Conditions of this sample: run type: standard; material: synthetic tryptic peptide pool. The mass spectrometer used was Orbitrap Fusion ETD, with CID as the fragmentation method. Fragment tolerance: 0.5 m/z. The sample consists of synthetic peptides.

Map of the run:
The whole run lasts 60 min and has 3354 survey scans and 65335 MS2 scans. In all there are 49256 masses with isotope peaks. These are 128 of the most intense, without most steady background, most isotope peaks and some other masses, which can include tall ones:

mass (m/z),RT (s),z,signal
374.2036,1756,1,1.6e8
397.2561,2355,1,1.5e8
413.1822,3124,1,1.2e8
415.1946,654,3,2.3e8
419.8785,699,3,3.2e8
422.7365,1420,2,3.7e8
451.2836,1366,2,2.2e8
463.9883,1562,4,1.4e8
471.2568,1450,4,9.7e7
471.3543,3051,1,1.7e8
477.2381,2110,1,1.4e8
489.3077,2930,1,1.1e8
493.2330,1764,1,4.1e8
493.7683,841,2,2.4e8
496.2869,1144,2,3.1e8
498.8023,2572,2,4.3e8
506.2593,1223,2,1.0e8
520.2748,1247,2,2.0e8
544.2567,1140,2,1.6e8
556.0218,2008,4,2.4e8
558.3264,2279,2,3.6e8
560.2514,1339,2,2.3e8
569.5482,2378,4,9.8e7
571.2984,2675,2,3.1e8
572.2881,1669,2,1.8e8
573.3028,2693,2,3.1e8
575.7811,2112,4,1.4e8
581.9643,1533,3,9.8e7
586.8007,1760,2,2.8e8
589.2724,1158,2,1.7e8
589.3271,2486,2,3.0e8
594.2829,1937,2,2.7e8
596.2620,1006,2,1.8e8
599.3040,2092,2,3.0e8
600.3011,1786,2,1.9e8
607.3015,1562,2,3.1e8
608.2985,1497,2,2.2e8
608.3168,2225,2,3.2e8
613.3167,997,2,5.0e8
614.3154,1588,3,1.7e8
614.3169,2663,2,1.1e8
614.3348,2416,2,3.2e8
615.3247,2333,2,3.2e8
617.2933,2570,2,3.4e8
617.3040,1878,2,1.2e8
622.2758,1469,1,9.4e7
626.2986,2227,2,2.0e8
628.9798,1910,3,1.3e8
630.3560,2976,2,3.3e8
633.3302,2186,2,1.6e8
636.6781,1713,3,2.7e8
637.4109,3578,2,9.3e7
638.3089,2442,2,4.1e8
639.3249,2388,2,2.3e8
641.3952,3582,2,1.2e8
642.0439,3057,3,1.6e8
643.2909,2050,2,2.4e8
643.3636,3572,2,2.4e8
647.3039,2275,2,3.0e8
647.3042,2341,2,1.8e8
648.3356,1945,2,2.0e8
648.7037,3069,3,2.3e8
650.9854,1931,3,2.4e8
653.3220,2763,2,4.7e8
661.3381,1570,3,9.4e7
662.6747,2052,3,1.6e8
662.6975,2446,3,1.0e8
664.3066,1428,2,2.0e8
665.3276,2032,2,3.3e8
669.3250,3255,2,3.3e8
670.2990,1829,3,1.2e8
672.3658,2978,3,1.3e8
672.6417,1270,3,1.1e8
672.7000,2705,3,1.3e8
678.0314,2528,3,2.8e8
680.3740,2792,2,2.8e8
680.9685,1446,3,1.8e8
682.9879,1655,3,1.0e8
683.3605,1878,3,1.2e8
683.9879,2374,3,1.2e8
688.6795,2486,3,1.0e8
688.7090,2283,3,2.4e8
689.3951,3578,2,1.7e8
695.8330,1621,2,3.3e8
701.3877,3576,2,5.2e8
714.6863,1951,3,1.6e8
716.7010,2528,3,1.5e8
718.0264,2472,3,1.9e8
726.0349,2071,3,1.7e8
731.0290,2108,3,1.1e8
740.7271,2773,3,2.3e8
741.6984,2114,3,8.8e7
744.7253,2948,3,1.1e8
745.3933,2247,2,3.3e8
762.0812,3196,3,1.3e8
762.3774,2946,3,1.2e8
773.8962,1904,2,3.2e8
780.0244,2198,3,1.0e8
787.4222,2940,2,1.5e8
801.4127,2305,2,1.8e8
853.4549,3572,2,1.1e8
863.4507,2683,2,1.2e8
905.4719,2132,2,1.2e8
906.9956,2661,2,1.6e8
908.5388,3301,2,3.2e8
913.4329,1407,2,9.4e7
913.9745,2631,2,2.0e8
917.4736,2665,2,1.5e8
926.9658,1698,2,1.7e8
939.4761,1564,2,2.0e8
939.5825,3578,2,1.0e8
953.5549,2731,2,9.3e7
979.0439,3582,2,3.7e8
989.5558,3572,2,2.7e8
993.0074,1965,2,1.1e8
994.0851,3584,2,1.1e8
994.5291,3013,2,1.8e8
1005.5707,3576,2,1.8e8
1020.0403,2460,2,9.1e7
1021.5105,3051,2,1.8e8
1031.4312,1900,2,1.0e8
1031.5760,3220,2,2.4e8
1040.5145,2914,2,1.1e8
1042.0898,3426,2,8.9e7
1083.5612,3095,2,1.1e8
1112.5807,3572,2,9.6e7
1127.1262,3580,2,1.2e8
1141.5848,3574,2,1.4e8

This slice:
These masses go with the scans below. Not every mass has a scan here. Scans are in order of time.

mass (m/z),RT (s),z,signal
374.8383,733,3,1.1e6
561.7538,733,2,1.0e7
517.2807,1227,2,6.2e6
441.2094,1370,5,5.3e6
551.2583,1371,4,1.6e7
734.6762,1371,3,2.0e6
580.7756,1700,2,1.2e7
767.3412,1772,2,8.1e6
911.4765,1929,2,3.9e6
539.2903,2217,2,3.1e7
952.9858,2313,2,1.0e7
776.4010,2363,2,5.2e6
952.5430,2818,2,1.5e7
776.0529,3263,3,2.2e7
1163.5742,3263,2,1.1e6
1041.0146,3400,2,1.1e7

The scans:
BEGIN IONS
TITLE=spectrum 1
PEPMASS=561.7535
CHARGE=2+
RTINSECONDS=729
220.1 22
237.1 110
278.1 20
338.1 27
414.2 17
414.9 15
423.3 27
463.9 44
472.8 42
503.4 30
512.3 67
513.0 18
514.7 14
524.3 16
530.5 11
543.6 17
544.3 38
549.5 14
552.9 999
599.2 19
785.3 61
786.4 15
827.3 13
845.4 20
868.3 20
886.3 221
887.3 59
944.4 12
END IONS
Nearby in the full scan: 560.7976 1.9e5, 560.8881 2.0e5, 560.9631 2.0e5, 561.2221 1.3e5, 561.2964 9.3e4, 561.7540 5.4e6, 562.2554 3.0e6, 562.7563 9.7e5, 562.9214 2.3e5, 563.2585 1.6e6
Top candidate: VHTGESPHVC[Carbamidomethyl]
Conf.: 99%
What each peak is: 220.1: b2-17, 237.1: b2, 278.1: y2, 338.1: b3, 423.3: b8(2+), 472.8: b9(2+), 503.4: y9-18(2+), 524.3: b5, 552.9: precursor-18(2+), 785.3: y7, 786.4: y7 isotope, 845.4: b8, 868.3: y8-18, 886.3: y8, 887.3: y8 isotope, 944.4: b9

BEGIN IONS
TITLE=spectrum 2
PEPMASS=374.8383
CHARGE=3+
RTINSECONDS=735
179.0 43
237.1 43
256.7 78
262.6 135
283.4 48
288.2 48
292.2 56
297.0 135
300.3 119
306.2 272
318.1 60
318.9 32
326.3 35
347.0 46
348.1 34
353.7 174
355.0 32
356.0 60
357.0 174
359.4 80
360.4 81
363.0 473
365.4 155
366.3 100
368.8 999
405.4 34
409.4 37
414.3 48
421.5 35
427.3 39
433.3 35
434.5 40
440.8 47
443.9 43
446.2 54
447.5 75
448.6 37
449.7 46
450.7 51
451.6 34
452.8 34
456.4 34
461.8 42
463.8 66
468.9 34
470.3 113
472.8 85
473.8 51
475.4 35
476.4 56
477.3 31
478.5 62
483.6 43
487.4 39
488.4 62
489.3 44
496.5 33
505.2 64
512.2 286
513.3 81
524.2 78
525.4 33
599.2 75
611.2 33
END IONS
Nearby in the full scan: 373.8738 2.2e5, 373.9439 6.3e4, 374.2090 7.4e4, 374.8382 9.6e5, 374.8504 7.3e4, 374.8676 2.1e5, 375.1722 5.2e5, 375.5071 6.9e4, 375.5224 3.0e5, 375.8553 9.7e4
The same neutral mass as scan 1, in a different charge state and at about the same time. The peaks in common include that scan's b2, b5 and b9(2+).
Top candidate: VHTGESPHVC[Carbamidomethyl]
Conf.: 98%
What each peak is: 179.0: y1, 237.1: b2, 262.6: b5(2+), 300.3: y5(2+), 306.2: b6(2+), 368.8: precursor-18(3+), 472.8: b9(2+), 512.2: y4, 513.3: y4 isotope, 524.2: b5, 525.4: b5 isotope, 599.2: y5, 611.2: b6

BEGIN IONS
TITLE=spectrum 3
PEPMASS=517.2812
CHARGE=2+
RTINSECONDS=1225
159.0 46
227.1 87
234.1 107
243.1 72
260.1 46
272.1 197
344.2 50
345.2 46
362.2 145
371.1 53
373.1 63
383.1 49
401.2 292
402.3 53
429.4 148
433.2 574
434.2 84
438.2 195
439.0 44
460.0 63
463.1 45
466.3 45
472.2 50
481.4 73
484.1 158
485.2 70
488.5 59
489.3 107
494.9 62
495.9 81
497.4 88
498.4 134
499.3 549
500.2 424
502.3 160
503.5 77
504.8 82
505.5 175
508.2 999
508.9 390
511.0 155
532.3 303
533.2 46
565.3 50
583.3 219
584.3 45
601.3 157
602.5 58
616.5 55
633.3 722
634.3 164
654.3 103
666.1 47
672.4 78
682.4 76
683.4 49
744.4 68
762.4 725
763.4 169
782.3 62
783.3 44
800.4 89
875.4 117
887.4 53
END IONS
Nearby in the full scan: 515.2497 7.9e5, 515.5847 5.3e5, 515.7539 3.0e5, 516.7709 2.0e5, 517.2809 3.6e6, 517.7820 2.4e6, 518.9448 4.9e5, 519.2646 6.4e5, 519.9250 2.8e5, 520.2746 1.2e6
Top candidate: TGLETVAQSK
Conf.: 99%
What each peak is: 159.0: b2, 234.1: y2, 272.1: b3, 344.2: y3-18, 362.2: y3, 373.1: a4, 383.1: b4-18, 401.2: b4, 402.3: b4 isotope, 429.4: y8-18(2+), 433.2: y4, 434.2: y4 isotope, 438.2: y8(2+), 484.1: b5-18, 502.3: b5, 508.2: precursor-18(2+), 532.3: y5, 533.2: y5 isotope, 583.3: b6-18, 584.3: b6-18 isotope, 601.3: b6, 602.5: b6 isotope, 633.3: y6, 634.3: y6 isotope, 654.3: b7-18, 672.4: b7, 744.4: y7-18, 762.4: y7, 763.4: y7 isotope, 782.3: b8-18, 800.4: b8, 875.4: y8, 887.4: b9

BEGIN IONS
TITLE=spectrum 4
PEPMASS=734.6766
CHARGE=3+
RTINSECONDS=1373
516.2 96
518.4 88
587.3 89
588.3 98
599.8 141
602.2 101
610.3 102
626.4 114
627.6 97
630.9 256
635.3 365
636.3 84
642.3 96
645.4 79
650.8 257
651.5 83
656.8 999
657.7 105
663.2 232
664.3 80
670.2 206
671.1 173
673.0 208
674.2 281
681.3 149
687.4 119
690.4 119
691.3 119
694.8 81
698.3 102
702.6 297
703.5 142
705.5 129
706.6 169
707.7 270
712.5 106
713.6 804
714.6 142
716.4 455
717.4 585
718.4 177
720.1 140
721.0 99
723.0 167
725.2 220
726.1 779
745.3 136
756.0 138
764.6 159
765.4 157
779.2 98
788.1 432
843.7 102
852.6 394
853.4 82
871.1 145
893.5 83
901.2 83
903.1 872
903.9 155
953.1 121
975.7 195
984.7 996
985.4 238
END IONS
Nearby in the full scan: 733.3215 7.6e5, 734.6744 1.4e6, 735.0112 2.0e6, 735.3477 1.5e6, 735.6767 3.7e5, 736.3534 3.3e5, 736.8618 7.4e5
Top candidate: SFYTESNLHQHLASAGHM[Oxidation]R
Conf.: 99%
What each peak is: 516.2: y4, 587.3: y5, 630.9: y11(2+), 656.8: y17(3+), 673.0: b11(2+), 674.2: y6, 745.3: y7, 788.1: y14(2+), 852.6: y15(2+), 903.1: y16(2+), 984.7: y17(2+)

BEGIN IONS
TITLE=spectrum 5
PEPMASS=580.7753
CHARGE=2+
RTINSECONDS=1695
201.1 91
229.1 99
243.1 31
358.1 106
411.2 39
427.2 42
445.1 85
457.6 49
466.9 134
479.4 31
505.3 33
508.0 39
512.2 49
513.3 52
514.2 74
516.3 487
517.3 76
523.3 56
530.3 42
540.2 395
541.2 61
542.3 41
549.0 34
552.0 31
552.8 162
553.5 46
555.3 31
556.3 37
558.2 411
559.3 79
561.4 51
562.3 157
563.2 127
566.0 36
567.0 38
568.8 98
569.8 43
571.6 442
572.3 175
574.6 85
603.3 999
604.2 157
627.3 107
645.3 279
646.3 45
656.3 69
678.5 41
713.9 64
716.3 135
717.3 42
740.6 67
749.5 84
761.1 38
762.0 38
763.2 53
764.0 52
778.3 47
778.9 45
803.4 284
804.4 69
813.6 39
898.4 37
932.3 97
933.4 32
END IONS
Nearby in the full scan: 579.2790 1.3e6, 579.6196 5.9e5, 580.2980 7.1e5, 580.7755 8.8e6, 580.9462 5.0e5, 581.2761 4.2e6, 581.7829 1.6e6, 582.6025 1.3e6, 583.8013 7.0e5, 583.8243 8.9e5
Top candidate: DLESLSPRED
Conf.: 99%
What each peak is: 201.1: a2, 229.1: b2, 358.1: b3, 427.2: b4-18, 445.1: b4, 466.9: y8(2+), 516.3: y4, 517.3: y4 isotope, 530.3: a5, 540.2: b5-18, 541.2: b5-18 isotope, 558.2: b5, 559.3: b5 isotope, 571.6: precursor-18(2+), 603.3: y5, 604.2: y5 isotope, 627.3: b6-18, 645.3: b6, 646.3: b6 isotope, 716.3: y6, 717.3: y6 isotope, 803.4: y7, 804.4: y7 isotope, 898.4: b8, 932.3: y8, 933.4: y8 isotope

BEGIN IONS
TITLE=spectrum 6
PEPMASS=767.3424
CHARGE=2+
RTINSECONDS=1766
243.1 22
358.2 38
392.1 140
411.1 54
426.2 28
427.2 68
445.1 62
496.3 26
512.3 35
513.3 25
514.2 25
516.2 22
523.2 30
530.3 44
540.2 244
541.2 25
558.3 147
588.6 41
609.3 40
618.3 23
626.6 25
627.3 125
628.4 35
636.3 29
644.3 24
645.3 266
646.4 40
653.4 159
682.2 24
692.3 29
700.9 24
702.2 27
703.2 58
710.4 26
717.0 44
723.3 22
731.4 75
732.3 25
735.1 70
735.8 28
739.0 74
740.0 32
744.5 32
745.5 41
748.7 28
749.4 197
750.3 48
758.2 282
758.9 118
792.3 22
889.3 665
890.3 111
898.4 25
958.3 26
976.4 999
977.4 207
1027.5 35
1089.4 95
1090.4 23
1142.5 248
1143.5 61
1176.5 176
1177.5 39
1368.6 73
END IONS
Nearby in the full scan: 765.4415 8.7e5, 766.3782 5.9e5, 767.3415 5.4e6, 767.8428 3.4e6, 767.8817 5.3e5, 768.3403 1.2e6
Against scan 5, this peptide measures about 373.13 Da heavier. Shared peaks include scan 5's b3, b4, b5, b6 and b8. Moved by the same mass, divided by the ion's charge: scan 5's y4 to 889.3 (y7 here), y5 to 976.4 (y8 here), y6 to 1089.4 (y9 here), y7 to 1176.5 (y10 here), y8(2+) to 653.4 (y11(2+) here).
Top candidate: DLESLSPREDPEM[Oxidation]
Conf.: 99%
What each peak is: 358.2: b3, 392.1: y3, 427.2: b4-18, 445.1: b4, 530.3: a5, 540.2: b5-18, 541.2: b5-18 isotope, 558.3: b5, 618.3: y5-18, 627.3: b6-18, 628.4: b6-18 isotope, 636.3: y5, 645.3: b6, 646.4: b6 isotope, 653.4: y11(2+), 758.2: precursor-18(2+), 792.3: y6, 889.3: y7, 890.3: y7 isotope, 898.4: b8, 958.3: y8-18, 976.4: y8, 977.4: y8 isotope, 1027.5: b9, 1089.4: y9, 1090.4: y9 isotope, 1142.5: b10, 1143.5: b10 isotope, 1176.5: y10, 1177.5: y10 isotope, 1368.6: b12

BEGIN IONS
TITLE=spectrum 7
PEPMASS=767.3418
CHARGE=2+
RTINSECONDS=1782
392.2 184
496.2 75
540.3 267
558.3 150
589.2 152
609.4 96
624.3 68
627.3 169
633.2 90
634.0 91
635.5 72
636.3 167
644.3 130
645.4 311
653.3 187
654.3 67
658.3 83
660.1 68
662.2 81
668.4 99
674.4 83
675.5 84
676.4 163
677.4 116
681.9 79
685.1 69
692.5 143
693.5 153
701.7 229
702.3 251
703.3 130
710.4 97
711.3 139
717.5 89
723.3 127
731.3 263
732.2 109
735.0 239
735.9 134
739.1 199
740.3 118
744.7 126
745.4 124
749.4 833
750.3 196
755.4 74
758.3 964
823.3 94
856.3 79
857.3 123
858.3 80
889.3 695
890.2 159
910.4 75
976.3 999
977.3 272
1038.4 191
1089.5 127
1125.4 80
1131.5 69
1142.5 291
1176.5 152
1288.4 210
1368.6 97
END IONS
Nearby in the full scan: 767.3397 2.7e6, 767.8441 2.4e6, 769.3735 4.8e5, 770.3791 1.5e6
Same precursor as scan 6 and at about the same time. The peaks in common include scan 6's b12, y3, y5, y7, y8, y9, y10 and y11(2+).
Top candidate: DLESLSPREDPEM[Oxidation]
Conf.: 99%
What each peak is: 392.2: y3, 540.3: b5-18, 558.3: b5, 627.3: b6-18, 636.3: y5, 645.4: b6, 653.3: y11(2+), 685.1: b12(2+), 758.3: precursor-18(2+), 889.3: y7, 890.2: y7 isotope, 976.3: y8, 977.3: y8 isotope, 1089.5: y9, 1125.4: b10-17, 1142.5: b10, 1176.5: y10, 1368.6: b12

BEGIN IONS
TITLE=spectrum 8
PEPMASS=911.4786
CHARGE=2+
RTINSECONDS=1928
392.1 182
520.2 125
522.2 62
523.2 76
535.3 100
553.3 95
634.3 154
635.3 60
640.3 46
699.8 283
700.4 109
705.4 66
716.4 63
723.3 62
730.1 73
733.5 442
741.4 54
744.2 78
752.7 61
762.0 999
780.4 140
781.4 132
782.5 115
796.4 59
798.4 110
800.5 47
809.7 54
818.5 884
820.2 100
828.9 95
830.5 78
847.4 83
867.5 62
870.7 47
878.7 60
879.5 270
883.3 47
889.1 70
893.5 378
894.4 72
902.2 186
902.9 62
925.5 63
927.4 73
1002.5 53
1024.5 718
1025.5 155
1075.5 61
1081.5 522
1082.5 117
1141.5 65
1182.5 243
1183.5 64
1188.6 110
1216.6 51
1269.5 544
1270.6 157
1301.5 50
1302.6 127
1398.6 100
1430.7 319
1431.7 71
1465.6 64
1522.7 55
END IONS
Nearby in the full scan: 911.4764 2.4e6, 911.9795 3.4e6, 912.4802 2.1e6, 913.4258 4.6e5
Top candidate: SVLGPVSTGPPPVNKPEM[Oxidation]
Conf.: 99%
What each peak is: 392.1: y3, 520.2: y4, 535.3: b6-18, 553.3: b6, 634.3: y5, 640.3: b7, 723.3: b8-18, 733.5: y14(2+), 741.4: b8, 762.0: y15(2+), 780.4: b9-18, 798.4: b9, 818.5: y16(2+), 828.9: b17(2+), 830.5: y7, 867.5: a10, 902.2: precursor-18(2+), 927.4: y8, 1024.5: y9, 1025.5: y9 isotope, 1081.5: y10, 1082.5: y10 isotope, 1182.5: y11, 1183.5: y11 isotope, 1188.6: b13, 1269.5: y12, 1270.6: y12 isotope, 1302.6: b14, 1430.7: b15, 1431.7: b15 isotope, 1465.6: y14, 1522.7: y15

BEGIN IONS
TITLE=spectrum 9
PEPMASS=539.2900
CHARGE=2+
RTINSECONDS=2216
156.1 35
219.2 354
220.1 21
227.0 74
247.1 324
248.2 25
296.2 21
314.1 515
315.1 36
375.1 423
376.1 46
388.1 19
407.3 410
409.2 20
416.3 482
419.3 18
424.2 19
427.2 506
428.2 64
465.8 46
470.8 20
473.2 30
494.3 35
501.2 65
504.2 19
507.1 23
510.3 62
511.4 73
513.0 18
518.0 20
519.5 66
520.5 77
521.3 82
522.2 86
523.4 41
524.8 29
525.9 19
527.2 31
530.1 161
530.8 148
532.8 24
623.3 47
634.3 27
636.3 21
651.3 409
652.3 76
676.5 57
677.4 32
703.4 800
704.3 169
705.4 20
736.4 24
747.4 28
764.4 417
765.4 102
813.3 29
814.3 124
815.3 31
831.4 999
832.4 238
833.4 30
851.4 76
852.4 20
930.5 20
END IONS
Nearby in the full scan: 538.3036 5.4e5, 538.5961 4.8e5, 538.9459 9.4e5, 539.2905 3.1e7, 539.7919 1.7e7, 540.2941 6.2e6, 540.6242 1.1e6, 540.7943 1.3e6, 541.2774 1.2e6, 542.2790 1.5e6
Top candidate: FVQYLISAH
Conf.: 99%
What each peak is: 156.1: y1, 219.2: a2, 227.0: y2, 247.1: b2, 314.1: y3, 375.1: b3, 376.1: b3 isotope, 416.3: y7(2+), 427.2: y4, 428.2: y4 isotope, 465.8: y8(2+), 521.3: b4-17, 522.2: y5-18, 530.1: precursor-18(2+), 634.3: b5-17, 651.3: b5, 652.3: b5 isotope, 703.4: y6, 704.3: y6 isotope, 736.4: a6, 747.4: b6-17, 764.4: b6, 765.4: b6 isotope, 813.3: y7-18, 814.3: y7-17, 815.3: y7-17 isotope, 831.4: y7, 832.4: y7 isotope, 851.4: b7, 852.4: b7 isotope

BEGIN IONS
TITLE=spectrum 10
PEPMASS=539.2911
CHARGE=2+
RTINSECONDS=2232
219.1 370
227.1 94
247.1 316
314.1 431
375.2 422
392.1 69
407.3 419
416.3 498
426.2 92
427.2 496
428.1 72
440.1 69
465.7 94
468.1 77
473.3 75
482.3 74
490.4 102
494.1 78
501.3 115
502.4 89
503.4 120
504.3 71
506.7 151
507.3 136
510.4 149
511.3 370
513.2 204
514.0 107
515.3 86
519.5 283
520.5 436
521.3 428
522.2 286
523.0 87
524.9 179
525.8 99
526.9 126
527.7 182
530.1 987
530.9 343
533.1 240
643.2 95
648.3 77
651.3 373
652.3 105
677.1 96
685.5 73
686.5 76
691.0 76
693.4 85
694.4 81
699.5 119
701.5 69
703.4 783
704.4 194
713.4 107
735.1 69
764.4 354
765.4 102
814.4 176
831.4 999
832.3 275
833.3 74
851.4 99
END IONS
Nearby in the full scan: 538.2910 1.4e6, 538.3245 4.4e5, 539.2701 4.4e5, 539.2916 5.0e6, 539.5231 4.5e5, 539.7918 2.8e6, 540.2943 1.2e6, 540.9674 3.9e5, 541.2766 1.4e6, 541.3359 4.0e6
Same precursor as scan 9 and at about the same time. Recurring here: scan 9's b7, y2, y3, y4, y6, y7, y7(2+) and y8(2+).
Top candidate: FVQYLISAH
Conf.: 99%
What each peak is: 219.1: a2, 227.1: y2, 247.1: b2, 314.1: y3, 375.2: b3, 416.3: y7(2+), 427.2: y4, 428.1: y4 isotope, 465.7: y8(2+), 530.1: precursor-18(2+), 651.3: b5, 652.3: b5 isotope, 685.5: y6-18, 703.4: y6, 704.4: y6 isotope, 764.4: b6, 765.4: b6 isotope, 814.4: y7-17, 831.4: y7, 832.3: y7 isotope, 851.4: b7

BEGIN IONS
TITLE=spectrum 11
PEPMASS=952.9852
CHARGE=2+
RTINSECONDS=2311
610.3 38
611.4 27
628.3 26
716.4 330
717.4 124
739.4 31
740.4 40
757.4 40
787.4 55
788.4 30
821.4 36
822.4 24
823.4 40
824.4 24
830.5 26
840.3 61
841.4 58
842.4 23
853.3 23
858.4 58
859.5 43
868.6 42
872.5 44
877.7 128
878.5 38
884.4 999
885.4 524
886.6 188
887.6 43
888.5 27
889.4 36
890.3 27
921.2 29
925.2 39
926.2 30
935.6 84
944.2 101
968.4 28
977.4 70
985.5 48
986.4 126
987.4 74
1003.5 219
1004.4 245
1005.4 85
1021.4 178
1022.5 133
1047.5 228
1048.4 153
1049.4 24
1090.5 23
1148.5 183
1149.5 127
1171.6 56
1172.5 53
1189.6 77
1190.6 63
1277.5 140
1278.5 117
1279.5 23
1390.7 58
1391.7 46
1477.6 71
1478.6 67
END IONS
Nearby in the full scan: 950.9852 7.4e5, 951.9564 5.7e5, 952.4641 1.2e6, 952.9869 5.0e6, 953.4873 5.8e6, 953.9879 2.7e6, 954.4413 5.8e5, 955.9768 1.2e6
Top candidate: LSNLSLETYPAPRESLD
Conf.: 99%
What each peak is: 610.3: b6-18, 628.3: b6, 716.4: y6, 717.4: y6 isotope, 739.4: b7-18, 740.4: b7-17, 757.4: b7, 787.4: y7, 788.4: y7 isotope, 840.3: b8-18, 858.4: b8, 884.4: y8, 885.4: y8 isotope, 944.2: precursor-18(2+), 1003.5: b9-18, 1004.4: b9-17, 1005.4: b9-17 isotope, 1021.4: b9, 1022.5: b9 isotope, 1047.5: y9, 1048.4: y9 isotope, 1090.5: a10, 1148.5: y10, 1149.5: y10 isotope, 1171.6: b11-18, 1189.6: b11, 1190.6: b11 isotope, 1277.5: y11, 1278.5: y11 isotope, 1390.7: y12, 1391.7: y12 isotope, 1477.6: y13, 1478.6: y13 isotope

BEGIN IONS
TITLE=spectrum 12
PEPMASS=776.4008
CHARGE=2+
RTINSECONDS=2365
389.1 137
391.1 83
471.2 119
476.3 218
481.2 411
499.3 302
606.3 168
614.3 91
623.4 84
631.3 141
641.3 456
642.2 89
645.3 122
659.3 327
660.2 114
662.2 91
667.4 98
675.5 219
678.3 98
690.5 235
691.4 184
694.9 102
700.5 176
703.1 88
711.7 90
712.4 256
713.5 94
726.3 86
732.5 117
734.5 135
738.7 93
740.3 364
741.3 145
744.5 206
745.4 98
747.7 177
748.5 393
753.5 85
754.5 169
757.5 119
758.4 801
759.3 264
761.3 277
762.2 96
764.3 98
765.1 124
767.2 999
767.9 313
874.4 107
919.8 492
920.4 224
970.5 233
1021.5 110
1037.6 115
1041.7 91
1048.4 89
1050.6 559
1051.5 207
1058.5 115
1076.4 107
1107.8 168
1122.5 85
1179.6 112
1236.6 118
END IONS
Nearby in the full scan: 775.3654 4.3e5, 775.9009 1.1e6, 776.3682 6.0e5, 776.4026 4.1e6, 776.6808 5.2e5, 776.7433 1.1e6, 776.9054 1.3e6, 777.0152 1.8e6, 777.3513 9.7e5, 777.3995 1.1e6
Top candidate: FKDMPATQMLLEK
Conf.: 95%
What each peak is: 690.5: b6, 703.1: y12(2+), 767.2: precursor-18(2+), 1050.6: b9, 1051.5: b9 isotope

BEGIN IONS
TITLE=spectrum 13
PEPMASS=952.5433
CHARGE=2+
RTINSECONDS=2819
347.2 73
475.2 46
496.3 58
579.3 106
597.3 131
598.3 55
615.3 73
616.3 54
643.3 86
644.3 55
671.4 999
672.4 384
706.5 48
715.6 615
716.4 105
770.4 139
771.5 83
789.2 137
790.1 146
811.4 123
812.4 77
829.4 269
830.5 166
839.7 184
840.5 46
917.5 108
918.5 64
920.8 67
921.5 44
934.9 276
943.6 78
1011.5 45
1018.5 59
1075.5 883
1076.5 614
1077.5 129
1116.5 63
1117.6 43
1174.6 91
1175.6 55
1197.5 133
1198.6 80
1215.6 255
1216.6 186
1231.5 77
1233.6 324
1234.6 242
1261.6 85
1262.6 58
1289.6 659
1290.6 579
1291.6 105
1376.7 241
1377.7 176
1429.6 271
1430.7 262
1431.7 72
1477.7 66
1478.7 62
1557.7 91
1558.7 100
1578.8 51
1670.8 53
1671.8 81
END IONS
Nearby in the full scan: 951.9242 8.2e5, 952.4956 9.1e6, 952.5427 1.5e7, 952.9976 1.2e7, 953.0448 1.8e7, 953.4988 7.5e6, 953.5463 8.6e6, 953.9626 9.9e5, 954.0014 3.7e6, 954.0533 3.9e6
Top candidate: IIVTTSPSSTFVPNILSK
Conf.: 99%
What each peak is: 347.2: y3, 597.3: b6-18, 615.3: b6, 671.4: y6, 672.4: y6 isotope, 770.4: y7, 790.1: y15(2+), 839.7: y16(2+), 917.5: y8, 918.5: y8 isotope, 943.6: precursor-18(2+), 1018.5: y9, 1116.5: b11-18, 1117.6: b11-18 isotope, 1174.6: y11-18, 1215.6: b12-18, 1216.6: b12-18 isotope, 1233.6: b12, 1234.6: b12 isotope, 1289.6: y12, 1290.6: y12 isotope, 1376.7: y13, 1377.7: y13 isotope, 1477.7: y14, 1478.7: y14 isotope, 1557.7: b15, 1558.7: b15 isotope, 1578.8: y15, 1670.8: b16

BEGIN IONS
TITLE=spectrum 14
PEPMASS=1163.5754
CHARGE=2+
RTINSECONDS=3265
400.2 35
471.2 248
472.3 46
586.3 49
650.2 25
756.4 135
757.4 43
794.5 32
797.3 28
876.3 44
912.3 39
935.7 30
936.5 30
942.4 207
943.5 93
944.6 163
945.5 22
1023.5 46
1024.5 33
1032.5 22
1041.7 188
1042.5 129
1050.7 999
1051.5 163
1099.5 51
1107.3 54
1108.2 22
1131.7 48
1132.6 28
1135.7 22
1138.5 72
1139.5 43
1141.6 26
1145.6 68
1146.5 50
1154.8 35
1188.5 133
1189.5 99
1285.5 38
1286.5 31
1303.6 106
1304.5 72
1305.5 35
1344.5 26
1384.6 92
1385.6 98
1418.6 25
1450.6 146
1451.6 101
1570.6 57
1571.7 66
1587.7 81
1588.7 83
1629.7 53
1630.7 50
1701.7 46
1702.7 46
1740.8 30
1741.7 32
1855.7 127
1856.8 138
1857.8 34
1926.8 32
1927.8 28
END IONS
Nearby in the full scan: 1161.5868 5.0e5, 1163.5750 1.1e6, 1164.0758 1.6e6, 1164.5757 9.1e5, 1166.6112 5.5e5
Top candidate: LLPDWNHFDFVWGLDAPQR
Conf.: 99%
What each peak is: 400.2: y3, 471.2: y4, 472.3: y4 isotope, 586.3: y5, 756.4: y7, 757.4: y7 isotope, 794.5: y13(2+), 876.3: b7, 942.4: y8, 943.5: y8 isotope, 944.6: y15(2+), 1050.7: y17(2+), 1138.5: b9, 1139.5: b9 isotope, 1188.5: y10, 1189.5: y10 isotope, 1303.6: y11, 1304.5: y11 isotope, 1384.6: b11, 1385.6: b11 isotope, 1450.6: y12, 1451.6: y12 isotope, 1587.7: y13, 1588.7: y13 isotope, 1701.7: y14, 1702.7: y14 isotope, 1740.8: b14, 1741.7: b14 isotope, 1855.7: b15, 1856.8: b15 isotope, 1926.8: b16, 1927.8: b16 isotope

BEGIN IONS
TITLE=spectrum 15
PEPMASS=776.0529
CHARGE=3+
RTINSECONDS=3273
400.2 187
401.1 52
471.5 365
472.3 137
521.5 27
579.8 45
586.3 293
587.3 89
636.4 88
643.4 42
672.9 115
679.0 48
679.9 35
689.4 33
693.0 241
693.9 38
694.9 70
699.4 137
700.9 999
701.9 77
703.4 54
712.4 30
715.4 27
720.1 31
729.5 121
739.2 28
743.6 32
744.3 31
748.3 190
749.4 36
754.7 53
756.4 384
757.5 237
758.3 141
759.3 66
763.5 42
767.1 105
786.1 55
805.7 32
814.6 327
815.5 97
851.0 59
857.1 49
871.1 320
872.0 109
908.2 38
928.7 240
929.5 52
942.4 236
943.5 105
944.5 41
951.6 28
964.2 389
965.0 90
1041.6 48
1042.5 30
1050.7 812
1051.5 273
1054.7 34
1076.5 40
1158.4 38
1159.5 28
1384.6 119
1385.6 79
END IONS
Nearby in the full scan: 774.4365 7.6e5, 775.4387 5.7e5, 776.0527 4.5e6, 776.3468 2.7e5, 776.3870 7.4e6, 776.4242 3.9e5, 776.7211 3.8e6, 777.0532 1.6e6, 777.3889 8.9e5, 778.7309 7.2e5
The same neutral mass as scan 14, in a different charge state and at about the same time. Recurring here: that scan's b11, y3, y5, y7, y8 and y17(2+).
Top candidate: LLPDWNHFDFVWGLDAPQR
Conf.: 99%
What each peak is: 400.2: y3, 401.1: y3 isotope, 471.5: y4 or y8(2+), 586.3: y5, 587.3: y5 isotope, 693.0: b11(2+), 699.4: y6, 700.9: y17(3+), 756.4: y7, 757.5: y7 isotope, 814.6: b13(2+), 871.1: b14(2+), 928.7: b15(2+), 942.4: y8, 943.5: y8 isotope, 964.2: b16(2+), 1050.7: y17(2+), 1076.5: b18(2+), 1384.6: b11, 1385.6: b11 isotope

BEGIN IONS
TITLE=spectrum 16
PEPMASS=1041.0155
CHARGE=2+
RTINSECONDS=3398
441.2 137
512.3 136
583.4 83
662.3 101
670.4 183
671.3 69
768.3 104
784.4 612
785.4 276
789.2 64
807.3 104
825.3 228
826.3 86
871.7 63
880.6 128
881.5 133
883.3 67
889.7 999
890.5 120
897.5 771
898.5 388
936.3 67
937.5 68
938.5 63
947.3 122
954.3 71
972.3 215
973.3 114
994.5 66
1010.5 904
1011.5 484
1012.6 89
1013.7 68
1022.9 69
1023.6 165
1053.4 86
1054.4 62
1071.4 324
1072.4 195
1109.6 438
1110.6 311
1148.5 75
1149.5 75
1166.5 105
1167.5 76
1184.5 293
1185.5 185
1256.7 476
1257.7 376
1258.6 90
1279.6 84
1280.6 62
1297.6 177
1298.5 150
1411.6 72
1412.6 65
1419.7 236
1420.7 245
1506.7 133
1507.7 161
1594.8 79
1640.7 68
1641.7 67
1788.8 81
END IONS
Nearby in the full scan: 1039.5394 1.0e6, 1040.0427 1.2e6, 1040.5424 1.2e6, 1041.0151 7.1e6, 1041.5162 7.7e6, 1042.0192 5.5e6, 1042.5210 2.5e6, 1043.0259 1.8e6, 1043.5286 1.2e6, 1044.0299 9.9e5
Top candidate: STDPSSSYFVILNSAAFFK
Conf.: 99%
What each peak is: 441.2: y3, 512.3: y4, 583.4: y5, 662.3: b7, 670.4: y6, 671.3: y6 isotope, 784.4: y7, 785.4: y7 isotope, 807.3: b8-18, 825.3: b8, 826.3: b8 isotope, 880.6: y16-18(2+), 889.7: y16(2+), 897.5: y8, 898.5: y8 isotope, 954.3: b9-18, 972.3: b9, 973.3: b9 isotope, 1010.5: y9, 1011.5: y9 isotope, 1053.4: b10-18, 1071.4: b10, 1072.4: b10 isotope, 1109.6: y10, 1110.6: y10 isotope, 1166.5: b11-18, 1184.5: b11, 1185.5: b11 isotope, 1256.7: y11, 1257.7: y11 isotope, 1279.6: b12-18, 1297.6: b12, 1298.5: b12 isotope, 1411.6: b13, 1412.6: b13 isotope, 1419.7: y12, 1420.7: y12 isotope, 1506.7: y13, 1640.7: b16, 1641.7: b16 isotope

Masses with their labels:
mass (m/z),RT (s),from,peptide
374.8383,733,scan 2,VHTGESPHVC[Carbamidomethyl]
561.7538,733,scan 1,VHTGESPHVC[Carbamidomethyl]
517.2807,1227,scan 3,TGLETVAQSK
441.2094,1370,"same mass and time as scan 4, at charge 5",SFYTESNLHQHLASAGHM[Oxidation]R
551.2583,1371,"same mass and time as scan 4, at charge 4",SFYTESNLHQHLASAGHM[Oxidation]R
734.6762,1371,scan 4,SFYTESNLHQHLASAGHM[Oxidation]R
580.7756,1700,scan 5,DLESLSPRED
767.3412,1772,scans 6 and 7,DLESLSPREDPEM[Oxidation]
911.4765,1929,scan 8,SVLGPVSTGPPPVNKPEM[Oxidation]
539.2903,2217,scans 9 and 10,FVQYLISAH
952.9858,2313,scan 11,LSNLSLETYPAPRESLD
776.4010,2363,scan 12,FKDMPATQMLLEK
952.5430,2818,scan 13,IIVTTSPSSTFVPNILSK
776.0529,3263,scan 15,LLPDWNHFDFVWGLDAPQR
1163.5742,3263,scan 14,LLPDWNHFDFVWGLDAPQR
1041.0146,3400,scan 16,STDPSSSYFVILNSAAFFK